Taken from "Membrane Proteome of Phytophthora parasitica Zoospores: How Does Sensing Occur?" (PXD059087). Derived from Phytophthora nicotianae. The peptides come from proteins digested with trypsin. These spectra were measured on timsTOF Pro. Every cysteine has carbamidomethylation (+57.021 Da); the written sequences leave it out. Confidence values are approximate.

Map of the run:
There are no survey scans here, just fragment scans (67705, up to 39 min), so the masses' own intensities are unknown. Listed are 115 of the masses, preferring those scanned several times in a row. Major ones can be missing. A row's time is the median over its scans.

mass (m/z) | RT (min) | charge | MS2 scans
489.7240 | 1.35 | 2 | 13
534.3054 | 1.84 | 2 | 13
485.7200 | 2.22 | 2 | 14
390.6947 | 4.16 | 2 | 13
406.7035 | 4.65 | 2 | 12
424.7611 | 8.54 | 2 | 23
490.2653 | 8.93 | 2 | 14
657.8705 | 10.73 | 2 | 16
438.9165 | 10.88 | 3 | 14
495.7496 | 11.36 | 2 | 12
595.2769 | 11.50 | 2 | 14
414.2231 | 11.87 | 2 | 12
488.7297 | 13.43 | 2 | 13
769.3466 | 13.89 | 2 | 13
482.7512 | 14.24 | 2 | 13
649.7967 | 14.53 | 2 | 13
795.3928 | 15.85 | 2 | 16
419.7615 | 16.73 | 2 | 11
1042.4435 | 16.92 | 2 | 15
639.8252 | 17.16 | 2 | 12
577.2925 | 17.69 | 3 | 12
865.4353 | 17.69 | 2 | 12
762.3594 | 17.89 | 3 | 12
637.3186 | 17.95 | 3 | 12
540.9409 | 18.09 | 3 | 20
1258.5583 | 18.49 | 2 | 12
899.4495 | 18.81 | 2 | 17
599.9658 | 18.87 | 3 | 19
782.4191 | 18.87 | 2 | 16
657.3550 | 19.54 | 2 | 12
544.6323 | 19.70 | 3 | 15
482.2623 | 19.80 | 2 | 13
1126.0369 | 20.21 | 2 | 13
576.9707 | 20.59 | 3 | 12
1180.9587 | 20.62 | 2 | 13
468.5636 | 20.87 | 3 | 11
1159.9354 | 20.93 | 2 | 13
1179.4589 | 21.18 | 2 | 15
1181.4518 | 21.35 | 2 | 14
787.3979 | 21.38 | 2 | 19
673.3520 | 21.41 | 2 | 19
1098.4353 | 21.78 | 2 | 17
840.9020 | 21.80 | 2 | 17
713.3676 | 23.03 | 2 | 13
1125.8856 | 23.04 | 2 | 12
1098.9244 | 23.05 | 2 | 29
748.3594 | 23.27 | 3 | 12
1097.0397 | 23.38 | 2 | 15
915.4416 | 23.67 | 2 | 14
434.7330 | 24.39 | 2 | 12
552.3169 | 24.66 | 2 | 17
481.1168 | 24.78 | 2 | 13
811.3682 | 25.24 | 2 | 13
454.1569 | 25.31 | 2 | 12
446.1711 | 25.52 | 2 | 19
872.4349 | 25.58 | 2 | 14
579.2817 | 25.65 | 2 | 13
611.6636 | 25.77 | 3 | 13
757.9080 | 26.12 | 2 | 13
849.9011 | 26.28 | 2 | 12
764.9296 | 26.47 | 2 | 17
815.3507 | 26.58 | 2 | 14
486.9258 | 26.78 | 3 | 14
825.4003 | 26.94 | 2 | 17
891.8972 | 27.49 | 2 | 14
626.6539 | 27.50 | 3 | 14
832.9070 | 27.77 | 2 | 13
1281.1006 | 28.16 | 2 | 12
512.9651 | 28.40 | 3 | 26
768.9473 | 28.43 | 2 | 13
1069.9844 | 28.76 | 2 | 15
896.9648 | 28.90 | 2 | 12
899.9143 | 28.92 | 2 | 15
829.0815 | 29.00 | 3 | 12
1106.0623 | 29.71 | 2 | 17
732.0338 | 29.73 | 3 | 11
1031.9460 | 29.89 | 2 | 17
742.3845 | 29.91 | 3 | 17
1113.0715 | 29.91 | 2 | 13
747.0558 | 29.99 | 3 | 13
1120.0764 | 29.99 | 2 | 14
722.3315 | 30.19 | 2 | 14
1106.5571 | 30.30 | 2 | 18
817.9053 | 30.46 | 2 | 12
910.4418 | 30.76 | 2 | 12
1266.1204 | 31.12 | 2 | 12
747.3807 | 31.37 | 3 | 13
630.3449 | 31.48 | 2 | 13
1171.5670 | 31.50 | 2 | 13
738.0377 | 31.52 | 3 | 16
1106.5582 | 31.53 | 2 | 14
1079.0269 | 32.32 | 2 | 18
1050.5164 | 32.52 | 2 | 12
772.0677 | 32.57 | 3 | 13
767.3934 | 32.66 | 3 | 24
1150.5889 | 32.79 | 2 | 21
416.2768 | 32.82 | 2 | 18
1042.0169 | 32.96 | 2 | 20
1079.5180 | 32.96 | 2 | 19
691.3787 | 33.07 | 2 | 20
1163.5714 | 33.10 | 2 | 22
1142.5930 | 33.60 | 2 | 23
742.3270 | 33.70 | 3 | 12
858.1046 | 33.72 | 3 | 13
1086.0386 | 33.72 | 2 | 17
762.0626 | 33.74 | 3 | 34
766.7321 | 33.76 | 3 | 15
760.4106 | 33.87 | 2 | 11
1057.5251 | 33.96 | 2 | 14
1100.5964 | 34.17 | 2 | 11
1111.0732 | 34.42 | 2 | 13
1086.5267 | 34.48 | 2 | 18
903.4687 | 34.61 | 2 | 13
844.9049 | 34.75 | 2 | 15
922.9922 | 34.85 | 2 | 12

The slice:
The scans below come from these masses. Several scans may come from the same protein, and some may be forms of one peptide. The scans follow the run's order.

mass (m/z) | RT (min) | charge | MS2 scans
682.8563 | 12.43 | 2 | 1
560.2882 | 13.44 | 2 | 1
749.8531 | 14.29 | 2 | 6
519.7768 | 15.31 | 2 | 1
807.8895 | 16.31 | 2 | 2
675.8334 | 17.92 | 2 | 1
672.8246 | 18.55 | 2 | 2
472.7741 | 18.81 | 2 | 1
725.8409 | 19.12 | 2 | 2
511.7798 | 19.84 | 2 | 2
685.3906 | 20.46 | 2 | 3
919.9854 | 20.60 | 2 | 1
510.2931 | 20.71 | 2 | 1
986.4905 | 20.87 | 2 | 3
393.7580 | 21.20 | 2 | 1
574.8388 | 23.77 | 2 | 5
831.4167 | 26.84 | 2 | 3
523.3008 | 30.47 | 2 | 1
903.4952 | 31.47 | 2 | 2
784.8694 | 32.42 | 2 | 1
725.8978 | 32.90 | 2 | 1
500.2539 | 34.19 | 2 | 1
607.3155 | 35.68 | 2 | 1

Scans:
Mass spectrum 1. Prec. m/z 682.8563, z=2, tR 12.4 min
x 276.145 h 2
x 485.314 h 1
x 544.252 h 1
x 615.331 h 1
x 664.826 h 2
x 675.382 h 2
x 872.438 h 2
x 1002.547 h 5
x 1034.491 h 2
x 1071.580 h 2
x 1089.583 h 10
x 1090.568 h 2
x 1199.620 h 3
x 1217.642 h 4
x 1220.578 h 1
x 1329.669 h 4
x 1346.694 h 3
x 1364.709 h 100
Sequence: FQSGEDKELLAK
Certainty: 90%
Source protein: Elongation factor 3 (AM587_10012948, A0A0W8BZ69)
Annotation: y9 (1002.55); b9 (1034.49); y10-H2O (1071.58); y10 (1089.58); y11-H2O (1199.62); y11 (1217.64); parent (1364.71)

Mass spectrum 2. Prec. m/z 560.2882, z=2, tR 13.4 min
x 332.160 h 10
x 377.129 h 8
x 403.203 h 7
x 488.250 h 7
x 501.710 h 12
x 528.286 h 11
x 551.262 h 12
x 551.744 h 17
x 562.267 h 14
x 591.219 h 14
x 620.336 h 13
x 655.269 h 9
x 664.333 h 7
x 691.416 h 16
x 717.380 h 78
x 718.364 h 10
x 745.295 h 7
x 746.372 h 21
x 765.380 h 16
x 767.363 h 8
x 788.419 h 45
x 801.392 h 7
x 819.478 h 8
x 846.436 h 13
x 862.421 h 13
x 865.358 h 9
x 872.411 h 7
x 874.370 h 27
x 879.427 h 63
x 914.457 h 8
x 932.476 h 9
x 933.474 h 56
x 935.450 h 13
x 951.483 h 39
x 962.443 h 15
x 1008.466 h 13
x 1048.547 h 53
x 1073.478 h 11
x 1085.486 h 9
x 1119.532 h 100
Sequence: APYAPTDGISK
Certainty: 99%
Source protein: Elongation factor 3 (AM587_10012948, A0A0W8BZ69)
Annotation: b3 (332.16); b4 (403.20); y6 (620.34); y7 (717.38); y8 (788.42); y9-H2O (933.47); y9 (951.48); y10 (1048.55)

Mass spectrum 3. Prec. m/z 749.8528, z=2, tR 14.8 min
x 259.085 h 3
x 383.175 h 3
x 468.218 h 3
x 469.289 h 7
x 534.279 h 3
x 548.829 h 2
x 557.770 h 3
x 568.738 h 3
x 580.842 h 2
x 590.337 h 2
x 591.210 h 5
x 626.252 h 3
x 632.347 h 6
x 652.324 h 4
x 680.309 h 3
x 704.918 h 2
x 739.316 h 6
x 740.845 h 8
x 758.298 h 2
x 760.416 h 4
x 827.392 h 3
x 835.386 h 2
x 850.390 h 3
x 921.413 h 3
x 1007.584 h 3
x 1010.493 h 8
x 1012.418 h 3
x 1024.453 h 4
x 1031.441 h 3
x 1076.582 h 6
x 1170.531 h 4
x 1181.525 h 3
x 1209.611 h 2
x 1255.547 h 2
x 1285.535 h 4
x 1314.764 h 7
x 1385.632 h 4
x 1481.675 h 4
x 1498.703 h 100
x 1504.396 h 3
Sequence: LTNCSYQYPGAPK
Certainty: 99%
Source protein: Elongation factor 3 (AM587_10012948, A0A0W8BZ69)
Annotation: y5 (469.29); y6 (632.35); b6 (739.32); parent-H2O²⁺ (740.85); y7 (760.42); y9 (1010.49); b8-H2O (1012.42); y10 (1170.53); b11 (1255.55); y12 (1385.63); parent (1498.70)

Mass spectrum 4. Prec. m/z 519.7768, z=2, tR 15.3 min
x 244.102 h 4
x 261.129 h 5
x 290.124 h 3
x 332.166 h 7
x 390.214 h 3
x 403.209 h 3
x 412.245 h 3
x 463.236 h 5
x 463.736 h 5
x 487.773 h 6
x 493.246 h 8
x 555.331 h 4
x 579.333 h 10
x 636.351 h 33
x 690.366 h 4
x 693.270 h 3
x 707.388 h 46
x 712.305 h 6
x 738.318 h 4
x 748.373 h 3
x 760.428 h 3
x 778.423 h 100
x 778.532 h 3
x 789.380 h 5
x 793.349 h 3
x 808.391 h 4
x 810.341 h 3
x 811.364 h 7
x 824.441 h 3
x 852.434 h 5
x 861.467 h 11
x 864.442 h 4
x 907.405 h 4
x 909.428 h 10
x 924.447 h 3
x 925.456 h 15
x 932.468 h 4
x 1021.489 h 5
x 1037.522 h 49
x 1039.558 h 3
Sequence: IM[Oxidation]AAGGTVFR
Certainty: 99%
Source protein: PPM-type phosphatase domain-containing protein (L914_01029, W2P4B0)
Annotation: b2 (261.13); b3 (332.17); b4 (403.21); y9²⁺ (463.24); y9²⁺+i (463.74); y5 (579.33); y6 (636.35); y7-NH3 (690.37); y7 (707.39); y8-H2O (760.43); y8 (778.42); y9-CH4SO (861.47); b9 (864.44); y9 (925.46)

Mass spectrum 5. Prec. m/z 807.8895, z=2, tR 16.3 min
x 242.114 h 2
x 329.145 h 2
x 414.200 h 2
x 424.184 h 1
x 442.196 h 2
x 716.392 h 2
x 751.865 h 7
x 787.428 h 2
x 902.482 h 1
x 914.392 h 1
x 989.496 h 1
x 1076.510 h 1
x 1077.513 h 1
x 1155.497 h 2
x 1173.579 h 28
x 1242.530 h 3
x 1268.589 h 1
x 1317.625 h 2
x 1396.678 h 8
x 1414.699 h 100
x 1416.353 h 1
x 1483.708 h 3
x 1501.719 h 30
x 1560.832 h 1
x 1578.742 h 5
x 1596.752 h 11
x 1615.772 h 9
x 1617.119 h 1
Sequence: [Acetyl]-ASPGSPSSDAQQEAIK
Certainty: 99%
Source protein: ADP-ribosylation factor GTPase-activating protein AGD13 (AM587_10008078, A0A0W8C6J3)
Annotation: SPG internal (242.11); QEA internal (329.15); a5 (414.20); b5-H2O (424.18); b5 (442.20); y6 (716.39); y7 (787.43); y9 (989.50); y10 (1076.51); y10+i (1077.51); b12 (1155.50); y11 (1173.58); y13 (1317.63); y14-H2O (1396.68); y14 (1414.70); y15-H2O (1483.71); y15 (1501.72)

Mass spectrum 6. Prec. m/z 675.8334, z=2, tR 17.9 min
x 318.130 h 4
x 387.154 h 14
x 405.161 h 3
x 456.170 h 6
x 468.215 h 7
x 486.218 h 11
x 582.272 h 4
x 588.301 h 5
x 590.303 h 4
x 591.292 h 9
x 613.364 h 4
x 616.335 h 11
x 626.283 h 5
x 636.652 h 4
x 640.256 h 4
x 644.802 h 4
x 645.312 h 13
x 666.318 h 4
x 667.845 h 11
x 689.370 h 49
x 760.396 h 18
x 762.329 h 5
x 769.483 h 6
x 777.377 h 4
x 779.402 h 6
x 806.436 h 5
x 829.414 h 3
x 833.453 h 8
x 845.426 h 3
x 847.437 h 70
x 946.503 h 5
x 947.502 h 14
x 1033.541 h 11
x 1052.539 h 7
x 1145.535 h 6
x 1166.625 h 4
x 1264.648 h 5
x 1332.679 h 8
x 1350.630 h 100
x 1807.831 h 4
Sequence: TSESVSAPGMSIGK
Certainty: 90%
Source protein: PPM-type phosphatase domain-containing protein (L914_01029, W2P4B0)
Annotation: b3 (318.13); b4-H2O (387.15); b4 (405.16); b5-H2O (486.22); y7 (689.37); y8 (760.40); y9-H2O (829.41); y9 (847.44); y10 (946.50); y11 (1033.54); y12-NH3 (1145.54)

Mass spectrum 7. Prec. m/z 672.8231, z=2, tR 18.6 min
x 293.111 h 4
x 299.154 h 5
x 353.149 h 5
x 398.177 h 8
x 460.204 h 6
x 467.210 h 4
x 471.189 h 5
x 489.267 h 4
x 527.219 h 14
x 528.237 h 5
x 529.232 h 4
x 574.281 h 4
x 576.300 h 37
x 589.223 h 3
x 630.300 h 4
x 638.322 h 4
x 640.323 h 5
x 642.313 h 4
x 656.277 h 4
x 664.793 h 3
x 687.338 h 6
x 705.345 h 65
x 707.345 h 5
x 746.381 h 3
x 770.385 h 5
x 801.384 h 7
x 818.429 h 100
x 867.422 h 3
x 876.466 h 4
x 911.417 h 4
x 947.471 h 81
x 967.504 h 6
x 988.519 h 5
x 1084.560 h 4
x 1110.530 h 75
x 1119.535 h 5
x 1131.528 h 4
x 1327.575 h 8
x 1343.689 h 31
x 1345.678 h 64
Sequence: AYYELESENVK
Certainty: 99%
Source protein: Elongation factor 3 (AM587_10012948, A0A0W8BZ69)
Annotation: b3 (398.18); y4 (489.27); b4 (527.22); y5 (576.30); y6-H2O (687.34); y6 (705.35); y7 (818.43); y8 (947.47); y9 (1110.53)

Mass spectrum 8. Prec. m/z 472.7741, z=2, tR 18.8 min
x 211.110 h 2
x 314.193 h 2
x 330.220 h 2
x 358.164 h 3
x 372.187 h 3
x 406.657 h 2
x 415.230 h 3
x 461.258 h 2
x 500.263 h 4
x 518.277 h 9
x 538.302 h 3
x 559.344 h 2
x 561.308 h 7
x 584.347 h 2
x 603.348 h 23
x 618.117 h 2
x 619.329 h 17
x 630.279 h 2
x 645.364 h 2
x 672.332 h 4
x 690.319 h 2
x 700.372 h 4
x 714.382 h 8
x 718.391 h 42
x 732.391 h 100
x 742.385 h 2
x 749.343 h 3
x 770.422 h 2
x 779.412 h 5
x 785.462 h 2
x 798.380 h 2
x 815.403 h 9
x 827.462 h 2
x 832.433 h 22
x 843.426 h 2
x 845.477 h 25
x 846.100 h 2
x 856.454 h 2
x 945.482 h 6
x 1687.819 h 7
Sequence: VLEEIVSR
Certainty: 95%
Source protein: Elongation factor 3 (AM587_10012948, A0A0W8BZ69)
Annotation: y5 (603.35); y6-H2O (714.38); y6 (732.39); b7 (770.42); y7-H2O (827.46); y7 (845.48)

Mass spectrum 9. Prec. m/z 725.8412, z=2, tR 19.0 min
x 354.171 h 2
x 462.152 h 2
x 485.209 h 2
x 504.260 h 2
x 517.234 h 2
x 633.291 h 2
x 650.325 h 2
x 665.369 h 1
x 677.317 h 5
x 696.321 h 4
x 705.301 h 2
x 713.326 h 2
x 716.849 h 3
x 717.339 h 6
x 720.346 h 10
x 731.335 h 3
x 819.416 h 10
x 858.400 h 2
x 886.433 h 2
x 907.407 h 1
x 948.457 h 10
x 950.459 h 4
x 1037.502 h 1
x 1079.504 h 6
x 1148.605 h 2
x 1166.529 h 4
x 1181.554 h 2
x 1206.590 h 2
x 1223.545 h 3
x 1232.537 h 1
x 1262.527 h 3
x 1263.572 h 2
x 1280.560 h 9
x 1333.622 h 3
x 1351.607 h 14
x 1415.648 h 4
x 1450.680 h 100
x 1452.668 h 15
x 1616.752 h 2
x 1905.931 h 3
Sequence: VAGGSMEVSEDELK
Certainty: 99%
Source protein: Elongation factor 3 (AM587_10012948, A0A0W8BZ69)
Annotation: b5-H2O (354.17); b6-H2O (485.21); y4 (504.26); b8-H2O (713.33); parent-H2O²⁺ (716.85); parent-NH3²⁺ (717.34); y6 (720.35); b8 (731.34); y7 (819.42); y8 (948.46); y9 (1079.50); y10 (1166.53); y11 (1223.55); y12 (1280.56); y13 (1351.61); parent (1450.68)

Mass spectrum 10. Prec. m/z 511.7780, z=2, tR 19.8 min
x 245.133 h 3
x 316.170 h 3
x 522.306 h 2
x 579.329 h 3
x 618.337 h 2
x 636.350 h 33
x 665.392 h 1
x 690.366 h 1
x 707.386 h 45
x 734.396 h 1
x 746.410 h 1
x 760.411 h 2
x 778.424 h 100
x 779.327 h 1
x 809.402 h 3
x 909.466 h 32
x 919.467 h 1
Compared with scan 4, this peptide measures about 16.00 Da lighter. Shared peaks include that scan's y5, y6, y7 and y8. Moved by the same mass: scan 4's b2 to 245.13, b3 to 316.17, y9 to 909.47.
Sequence: IMAAGGTVFR
Certainty: 99%
Source protein: PPM-type phosphatase domain-containing protein (L914_01029, W2P4B0)
Annotation: b2 (245.13); b3 (316.17); y4 (522.31); y5 (579.33); y6-H2O (618.34); y6 (636.35); y7-NH3 (690.37); y7 (707.39); y8-H2O (760.41); y8 (778.42); y9 (909.47)

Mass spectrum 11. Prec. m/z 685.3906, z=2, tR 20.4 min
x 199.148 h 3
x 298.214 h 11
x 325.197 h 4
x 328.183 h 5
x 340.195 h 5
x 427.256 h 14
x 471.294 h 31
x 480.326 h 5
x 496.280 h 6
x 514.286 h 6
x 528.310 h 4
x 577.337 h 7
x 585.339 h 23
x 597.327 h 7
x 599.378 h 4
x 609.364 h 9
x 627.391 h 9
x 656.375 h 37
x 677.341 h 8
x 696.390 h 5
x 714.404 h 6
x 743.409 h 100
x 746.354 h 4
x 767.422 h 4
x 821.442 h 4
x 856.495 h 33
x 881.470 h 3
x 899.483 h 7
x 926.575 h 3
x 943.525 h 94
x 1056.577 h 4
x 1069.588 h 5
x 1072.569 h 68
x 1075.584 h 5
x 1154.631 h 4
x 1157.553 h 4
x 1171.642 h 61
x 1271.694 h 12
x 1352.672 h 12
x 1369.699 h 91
Sequence: VVVESISANPGAVK
Certainty: 99%
Source protein: Elongation factor 3 (AM587_10012948, A0A0W8BZ69)
Annotation: b2 (199.15); b3 (298.21); b4 (427.26); y5 (471.29); b5-H2O (496.28); b5 (514.29); y6 (585.34); b6-H2O (609.36); y7 (656.38); b7-H2O (696.39); b7 (714.40); y8 (743.41); y9 (856.50); b9-H2O (881.47); b9 (899.48); y10 (943.53); y11 (1072.57); y12 (1171.64)

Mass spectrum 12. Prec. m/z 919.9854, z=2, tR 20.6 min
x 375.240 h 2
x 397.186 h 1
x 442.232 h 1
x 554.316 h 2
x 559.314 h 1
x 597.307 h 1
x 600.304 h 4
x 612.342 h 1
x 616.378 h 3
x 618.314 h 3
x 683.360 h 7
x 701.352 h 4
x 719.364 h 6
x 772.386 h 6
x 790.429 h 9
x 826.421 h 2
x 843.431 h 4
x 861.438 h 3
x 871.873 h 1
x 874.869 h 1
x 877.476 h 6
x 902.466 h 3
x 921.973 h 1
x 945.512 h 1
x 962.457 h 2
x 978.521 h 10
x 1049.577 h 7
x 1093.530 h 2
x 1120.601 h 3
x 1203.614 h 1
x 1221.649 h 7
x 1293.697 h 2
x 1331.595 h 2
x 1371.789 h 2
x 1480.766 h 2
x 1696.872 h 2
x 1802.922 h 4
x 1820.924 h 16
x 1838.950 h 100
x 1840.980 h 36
Sequence: TGSLTSATAATSSSGAITVR
Certainty: 90%
Source protein: Uncharacterized protein (AM587_10006153, A0A0W8C564)
Annotation: y3 (375.24); b5-H2O (442.23); b7-H2O (600.30); y6 (616.38); b7 (618.31); b8-H2O (701.35); b8 (719.36); b9-H2O (772.39); y8 (790.43); b10-H2O (843.43); b10 (861.44); y9 (877.48); y10 (978.52); y11 (1049.58); y12 (1120.60); y13-H2O (1203.61); y13 (1221.65); y16 (1480.77); parent (1838.95)

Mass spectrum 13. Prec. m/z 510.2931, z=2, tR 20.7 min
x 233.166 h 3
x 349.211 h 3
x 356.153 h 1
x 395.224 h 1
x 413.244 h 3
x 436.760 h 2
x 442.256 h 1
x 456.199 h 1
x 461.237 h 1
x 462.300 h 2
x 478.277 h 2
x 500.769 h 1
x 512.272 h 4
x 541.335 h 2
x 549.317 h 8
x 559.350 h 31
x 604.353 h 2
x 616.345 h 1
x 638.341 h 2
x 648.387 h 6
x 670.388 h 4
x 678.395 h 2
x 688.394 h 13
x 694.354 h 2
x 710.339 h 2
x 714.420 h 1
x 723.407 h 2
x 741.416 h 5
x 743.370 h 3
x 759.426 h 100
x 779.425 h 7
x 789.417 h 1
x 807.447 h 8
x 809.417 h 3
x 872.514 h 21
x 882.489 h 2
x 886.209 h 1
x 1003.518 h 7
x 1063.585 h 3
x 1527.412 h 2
Sequence: FLAEPITTK
Certainty: 99%
Source protein: PPM-type phosphatase domain-containing protein (L914_01029, W2P4B0)
Annotation: a2 (233.17); y3 (349.21); PITT internal (413.24); y8²⁺ (436.76); b4 (461.24); y4 (462.30); y5-H2O (541.34); y5 (559.35); y6-H2O (670.39); y6 (688.39); y7-H2O (741.42); y7 (759.43); y8 (872.51)

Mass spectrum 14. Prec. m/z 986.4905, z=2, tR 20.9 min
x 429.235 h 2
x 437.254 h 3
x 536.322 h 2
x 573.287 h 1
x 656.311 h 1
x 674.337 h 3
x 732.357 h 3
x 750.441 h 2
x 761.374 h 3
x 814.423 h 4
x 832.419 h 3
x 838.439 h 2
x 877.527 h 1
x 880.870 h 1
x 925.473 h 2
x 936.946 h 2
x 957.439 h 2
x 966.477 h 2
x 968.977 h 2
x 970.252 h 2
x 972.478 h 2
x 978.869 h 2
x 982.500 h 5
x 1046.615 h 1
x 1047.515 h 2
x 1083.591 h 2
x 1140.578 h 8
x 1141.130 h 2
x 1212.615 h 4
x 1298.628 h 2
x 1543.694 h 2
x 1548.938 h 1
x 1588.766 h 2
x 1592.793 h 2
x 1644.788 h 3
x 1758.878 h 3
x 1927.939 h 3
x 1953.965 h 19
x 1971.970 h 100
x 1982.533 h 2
Sequence: VDITSGTSAGTGSSSGAVYVR
Certainty: 99%
Source protein: Uncharacterized protein (AM587_10006153, A0A0W8C564)
Annotation: b4 (429.24); y3 (437.25); y4 (536.32); b6 (573.29); b7 (674.34); b8 (761.37); b9 (832.42); y8 (838.44); y9 (925.47); y20²⁺ (936.95); b11-H2O (972.48); y10 (982.50); b12 (1047.52); y12 (1140.58); y14 (1298.63); y18 (1644.79); parent (1971.97)

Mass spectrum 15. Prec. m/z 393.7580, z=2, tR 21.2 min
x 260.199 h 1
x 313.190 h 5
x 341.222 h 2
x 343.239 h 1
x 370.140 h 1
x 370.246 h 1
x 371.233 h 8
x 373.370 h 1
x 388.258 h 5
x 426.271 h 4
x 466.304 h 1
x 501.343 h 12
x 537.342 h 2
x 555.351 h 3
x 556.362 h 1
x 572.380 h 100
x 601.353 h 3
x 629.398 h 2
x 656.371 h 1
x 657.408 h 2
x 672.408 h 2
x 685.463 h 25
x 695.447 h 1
Sequence: TLALQLK
Certainty: 90%
Source protein: ADP-ribosylation factor GTPase-activating protein AGD13 (AM587_10008078, A0A0W8C6J3)
Annotation: y2 (260.20); ALQ internal (313.19); y6²⁺ (343.24); y3-H2O (370.25); y3-NH3 (371.23); y3 (388.26); LALQ internal (426.27); y4 (501.34); y5-NH3 (555.35); y5 (572.38); y6 (685.46)

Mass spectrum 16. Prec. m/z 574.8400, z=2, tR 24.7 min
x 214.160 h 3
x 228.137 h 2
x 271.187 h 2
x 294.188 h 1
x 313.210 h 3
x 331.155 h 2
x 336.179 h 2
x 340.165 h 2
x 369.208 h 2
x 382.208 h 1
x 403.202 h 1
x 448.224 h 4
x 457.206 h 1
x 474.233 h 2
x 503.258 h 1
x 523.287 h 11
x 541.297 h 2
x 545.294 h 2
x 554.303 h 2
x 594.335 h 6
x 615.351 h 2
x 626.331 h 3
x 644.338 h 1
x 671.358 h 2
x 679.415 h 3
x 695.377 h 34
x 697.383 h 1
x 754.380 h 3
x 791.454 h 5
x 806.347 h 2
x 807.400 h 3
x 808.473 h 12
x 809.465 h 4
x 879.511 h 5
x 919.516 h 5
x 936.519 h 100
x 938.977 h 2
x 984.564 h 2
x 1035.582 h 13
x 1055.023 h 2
Sequence: IVGAITATGAFK
Certainty: 99%
Source protein: PPM-type phosphatase domain-containing protein (L914_01029, W2P4B0)
Annotation: VGA internal (228.14); y2 (294.19); y5 (523.29); y6 (594.34); y7 (695.38); y8 (808.47); y9 (879.51); y10 (936.52); b11-H2O (984.56); y11 (1035.58)

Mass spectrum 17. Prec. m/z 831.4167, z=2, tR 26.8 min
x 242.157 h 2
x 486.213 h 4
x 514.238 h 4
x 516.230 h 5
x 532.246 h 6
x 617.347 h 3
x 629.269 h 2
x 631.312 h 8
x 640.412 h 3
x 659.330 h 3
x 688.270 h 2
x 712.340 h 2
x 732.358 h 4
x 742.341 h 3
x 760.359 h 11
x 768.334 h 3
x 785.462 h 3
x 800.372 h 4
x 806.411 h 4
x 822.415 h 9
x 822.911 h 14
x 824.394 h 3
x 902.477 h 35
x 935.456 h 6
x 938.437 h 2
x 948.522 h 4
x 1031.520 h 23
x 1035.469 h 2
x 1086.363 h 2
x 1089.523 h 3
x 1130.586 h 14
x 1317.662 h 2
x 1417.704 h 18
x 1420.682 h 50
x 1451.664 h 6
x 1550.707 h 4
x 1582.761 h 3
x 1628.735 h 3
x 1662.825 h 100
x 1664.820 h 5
Sequence: MLTGEVEPTSGQVWK
Certainty: 90%
Source protein: Elongation factor 3 (AM587_10012948, A0A0W8BZ69)
Annotation: b5-H2O (514.24); b5 (532.25); y5 (617.35); b6 (631.31); a7 (732.36); b7-H2O (742.34); b7 (760.36); parent-H2O²⁺ (822.42); parent-NH3²⁺ (822.91); y8 (902.48); y9 (1031.52); y10 (1130.59); y13 (1417.70)

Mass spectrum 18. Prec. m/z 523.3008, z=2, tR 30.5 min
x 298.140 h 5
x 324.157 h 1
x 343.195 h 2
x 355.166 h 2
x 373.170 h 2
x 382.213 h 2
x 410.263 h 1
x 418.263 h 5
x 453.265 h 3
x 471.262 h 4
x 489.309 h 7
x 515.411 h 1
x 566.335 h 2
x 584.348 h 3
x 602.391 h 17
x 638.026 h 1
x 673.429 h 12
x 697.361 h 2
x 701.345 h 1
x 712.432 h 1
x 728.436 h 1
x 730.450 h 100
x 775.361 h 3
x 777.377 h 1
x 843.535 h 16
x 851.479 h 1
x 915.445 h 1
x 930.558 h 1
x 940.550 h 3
Sequence: DSLGALASAIK
Certainty: 99%
Source protein: Elongation factor 3 (AM587_10012948, A0A0W8BZ69)
Annotation: b3-H2O (298.14); b4-H2O (355.17); b4 (373.17); y4 (418.26); y5 (489.31); y6 (602.39); y7 (673.43); b8-H2O (697.36); y8-H2O (712.43); y8 (730.45); y9 (843.54); y10 (930.56)

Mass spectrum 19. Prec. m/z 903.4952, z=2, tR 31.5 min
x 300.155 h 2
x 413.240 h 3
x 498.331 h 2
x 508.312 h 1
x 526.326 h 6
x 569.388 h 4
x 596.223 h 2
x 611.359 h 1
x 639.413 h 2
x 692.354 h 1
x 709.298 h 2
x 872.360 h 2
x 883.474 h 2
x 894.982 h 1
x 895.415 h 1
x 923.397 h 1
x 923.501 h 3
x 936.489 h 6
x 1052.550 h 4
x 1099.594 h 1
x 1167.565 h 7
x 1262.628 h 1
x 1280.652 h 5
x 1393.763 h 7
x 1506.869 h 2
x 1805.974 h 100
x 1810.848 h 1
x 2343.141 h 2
Sequence: ADILLLDEPTNHLDVK
Certainty: 90%
Source protein: Elongation factor 3 (AM587_10012948, A0A0W8BZ69)
Annotation: b3 (300.16); b4 (413.24); a5 (498.33); b5-H2O (508.31); b5 (526.33); y5 (611.36); b6 (639.41); b8 (883.47); parent-NH3²⁺ (894.98); y8 (923.50); y9 (1052.55); y10 (1167.57); y11-H2O (1262.63); y11 (1280.65); parent (1805.97)

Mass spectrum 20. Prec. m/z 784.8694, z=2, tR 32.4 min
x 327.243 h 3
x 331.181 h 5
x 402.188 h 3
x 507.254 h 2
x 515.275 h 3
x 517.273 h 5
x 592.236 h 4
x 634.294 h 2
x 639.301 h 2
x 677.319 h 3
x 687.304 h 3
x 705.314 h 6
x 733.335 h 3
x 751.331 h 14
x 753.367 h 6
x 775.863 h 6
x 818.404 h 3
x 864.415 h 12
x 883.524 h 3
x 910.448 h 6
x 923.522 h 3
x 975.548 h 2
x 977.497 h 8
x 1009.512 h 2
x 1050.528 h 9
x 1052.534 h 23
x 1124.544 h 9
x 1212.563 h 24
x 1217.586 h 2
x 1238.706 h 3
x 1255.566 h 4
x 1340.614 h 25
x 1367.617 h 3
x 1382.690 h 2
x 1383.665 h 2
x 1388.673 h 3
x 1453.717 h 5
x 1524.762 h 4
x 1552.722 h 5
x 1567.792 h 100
Sequence: DISEM[Oxidation]LLDECLSK
Certainty: 99%
Source protein: PPM-type phosphatase domain-containing protein (L914_01029, W2P4B0)
Annotation: y4 (507.25); b5 (592.24); a6 (677.32); b6-H2O (687.30); b6 (705.31); y6 (751.33); parent-H2O²⁺ (775.86); b7 (818.40); y7 (864.42); y8 (977.50); y9 (1124.54); y11 (1340.61); y12 (1453.72)

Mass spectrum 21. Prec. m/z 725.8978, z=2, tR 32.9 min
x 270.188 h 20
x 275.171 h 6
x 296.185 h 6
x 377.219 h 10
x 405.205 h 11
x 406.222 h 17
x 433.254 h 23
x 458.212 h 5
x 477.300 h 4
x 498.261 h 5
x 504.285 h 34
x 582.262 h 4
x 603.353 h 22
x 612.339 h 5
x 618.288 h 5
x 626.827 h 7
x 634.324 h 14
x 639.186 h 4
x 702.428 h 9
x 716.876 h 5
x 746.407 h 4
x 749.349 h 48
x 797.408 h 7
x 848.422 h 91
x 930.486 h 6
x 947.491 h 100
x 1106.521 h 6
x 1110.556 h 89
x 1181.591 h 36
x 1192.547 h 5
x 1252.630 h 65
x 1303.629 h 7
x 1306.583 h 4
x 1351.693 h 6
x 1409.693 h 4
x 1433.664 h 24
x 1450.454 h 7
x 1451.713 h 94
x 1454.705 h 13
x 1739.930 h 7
Sequence: VVAAYVVDDLMQK
Certainty: 90%
Source protein: Elongation factor 3 (AM587_10012948, A0A0W8BZ69)
Annotation: y2 (275.17); b5 (504.29); b6 (603.35); y11²⁺ (626.83); y5 (634.32); b7 (702.43); parent-H2O²⁺ (716.88); y6 (749.35); y7 (848.42); y8 (947.49); y9 (1110.56); y10 (1181.59); y11 (1252.63); y12 (1351.69)

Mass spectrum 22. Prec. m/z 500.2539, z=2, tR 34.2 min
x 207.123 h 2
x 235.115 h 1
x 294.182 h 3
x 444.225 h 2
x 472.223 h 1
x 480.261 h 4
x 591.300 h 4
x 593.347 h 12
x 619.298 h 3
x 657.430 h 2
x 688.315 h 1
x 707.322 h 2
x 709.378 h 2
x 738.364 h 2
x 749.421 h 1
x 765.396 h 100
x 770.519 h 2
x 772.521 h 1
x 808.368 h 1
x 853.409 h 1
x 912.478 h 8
Sequence: SFGDLWFK
Certainty: 99%
Source protein: PPM-type phosphatase domain-containing protein (L914_01029, W2P4B0)
Annotation: y2 (294.18); GDLW internal (472.22); y3 (480.26); y4 (593.35); b6-H2O (688.32); y6 (765.40)

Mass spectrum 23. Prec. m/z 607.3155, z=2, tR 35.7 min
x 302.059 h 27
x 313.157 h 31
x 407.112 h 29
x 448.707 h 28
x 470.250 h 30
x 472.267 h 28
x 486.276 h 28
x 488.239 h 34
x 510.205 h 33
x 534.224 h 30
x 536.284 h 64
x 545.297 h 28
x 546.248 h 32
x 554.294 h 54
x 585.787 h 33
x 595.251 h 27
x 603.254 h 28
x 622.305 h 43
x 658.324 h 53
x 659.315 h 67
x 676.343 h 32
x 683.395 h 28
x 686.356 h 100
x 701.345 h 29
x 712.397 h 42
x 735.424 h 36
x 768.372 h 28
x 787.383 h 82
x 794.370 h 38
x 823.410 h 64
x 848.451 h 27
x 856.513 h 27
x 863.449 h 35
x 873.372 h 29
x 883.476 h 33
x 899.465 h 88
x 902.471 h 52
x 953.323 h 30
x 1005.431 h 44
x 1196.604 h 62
Sequence: unknown

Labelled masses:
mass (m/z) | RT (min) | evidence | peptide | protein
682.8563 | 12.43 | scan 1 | FQSGEDKELLAK | Elongation factor 3 (A0A0W8BZ69)
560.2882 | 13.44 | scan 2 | APYAPTDGISK | Elongation factor 3 (A0A0W8BZ69)
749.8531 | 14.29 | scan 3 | LTNCSYQYPGAPK | Elongation factor 3 (A0A0W8BZ69)
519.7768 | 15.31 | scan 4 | IM[Oxidation]AAGGTVFR | PPM-type phosphatase domain-containing protein (W2P4B0)
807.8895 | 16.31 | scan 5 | [Acetyl]-ASPGSPSSDAQQEAIK | ADP-ribosylation factor GTPase-activating protein AGD13 (A0A0W8C6J3)
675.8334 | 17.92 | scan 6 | TSESVSAPGMSIGK | PPM-type phosphatase domain-containing protein (W2P4B0)
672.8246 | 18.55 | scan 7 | AYYELESENVK | Elongation factor 3 (A0A0W8BZ69)
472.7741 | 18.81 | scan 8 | VLEEIVSR | Elongation factor 3 (A0A0W8BZ69)
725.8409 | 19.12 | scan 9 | VAGGSMEVSEDELK | Elongation factor 3 (A0A0W8BZ69)
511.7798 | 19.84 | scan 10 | IMAAGGTVFR | PPM-type phosphatase domain-containing protein (W2P4B0)
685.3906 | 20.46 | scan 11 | VVVESISANPGAVK | Elongation factor 3 (A0A0W8BZ69)
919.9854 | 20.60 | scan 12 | TGSLTSATAATSSSGAITVR | Uncharacterized protein (A0A0W8C564)
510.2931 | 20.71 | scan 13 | FLAEPITTK | PPM-type phosphatase domain-containing protein (W2P4B0)
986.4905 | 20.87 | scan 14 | VDITSGTSAGTGSSSGAVYVR | Uncharacterized protein (A0A0W8C564)
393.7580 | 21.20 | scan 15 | TLALQLK | ADP-ribosylation factor GTPase-activating protein AGD13 (A0A0W8C6J3)
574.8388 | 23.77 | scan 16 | IVGAITATGAFK | PPM-type phosphatase domain-containing protein (W2P4B0)
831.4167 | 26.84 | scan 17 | MLTGEVEPTSGQVWK | Elongation factor 3 (A0A0W8BZ69)
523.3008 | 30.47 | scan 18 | DSLGALASAIK | Elongation factor 3 (A0A0W8BZ69)
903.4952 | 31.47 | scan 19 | ADILLLDEPTNHLDVK | Elongation factor 3 (A0A0W8BZ69)
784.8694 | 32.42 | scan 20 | DISEM[Oxidation]LLDECLSK | PPM-type phosphatase domain-containing protein (W2P4B0)
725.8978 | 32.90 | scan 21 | VVAAYVVDDLMQK | Elongation factor 3 (A0A0W8BZ69)
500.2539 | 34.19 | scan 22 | SFGDLWFK | PPM-type phosphatase domain-containing protein (W2P4B0)
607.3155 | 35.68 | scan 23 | not assigned | -

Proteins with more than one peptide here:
- Scans 1, 2, 3, 7, 8, 9, 11, 17, 18, 19 and 21: 11 peptides of Elongation factor 3 (AM587_10012948, A0A0W8BZ69). These scans cover residues 2-12, 75-87, 327-340, 349-362, 574-589, 650-660, 682-694, 726-740, 773-784, 809-816 and 932-942 of its 1038 residues.
- Scans 4, 6, 10, 13, 16, 20 and 22: 6 peptides of PPM-type phosphatase domain-containing protein (L914_01029, W2P4B0). These scans cover residues 4-26, 75-86, 175-184, 196-203 and 266-278 of its 297 residues.
- Scans 5 and 15: 2 peptides of ADP-ribosylation factor GTPase-activating protein AGD13 (AM587_10008078, A0A0W8C6J3). These scans cover residues 140-155 and 238-244 of its 531 residues.
- Scans 12 and 14: 2 peptides of Uncharacterized protein (AM587_10006153, A0A0W8C564). These scans cover residues 332-351 and 636-656 of its 1762 residues.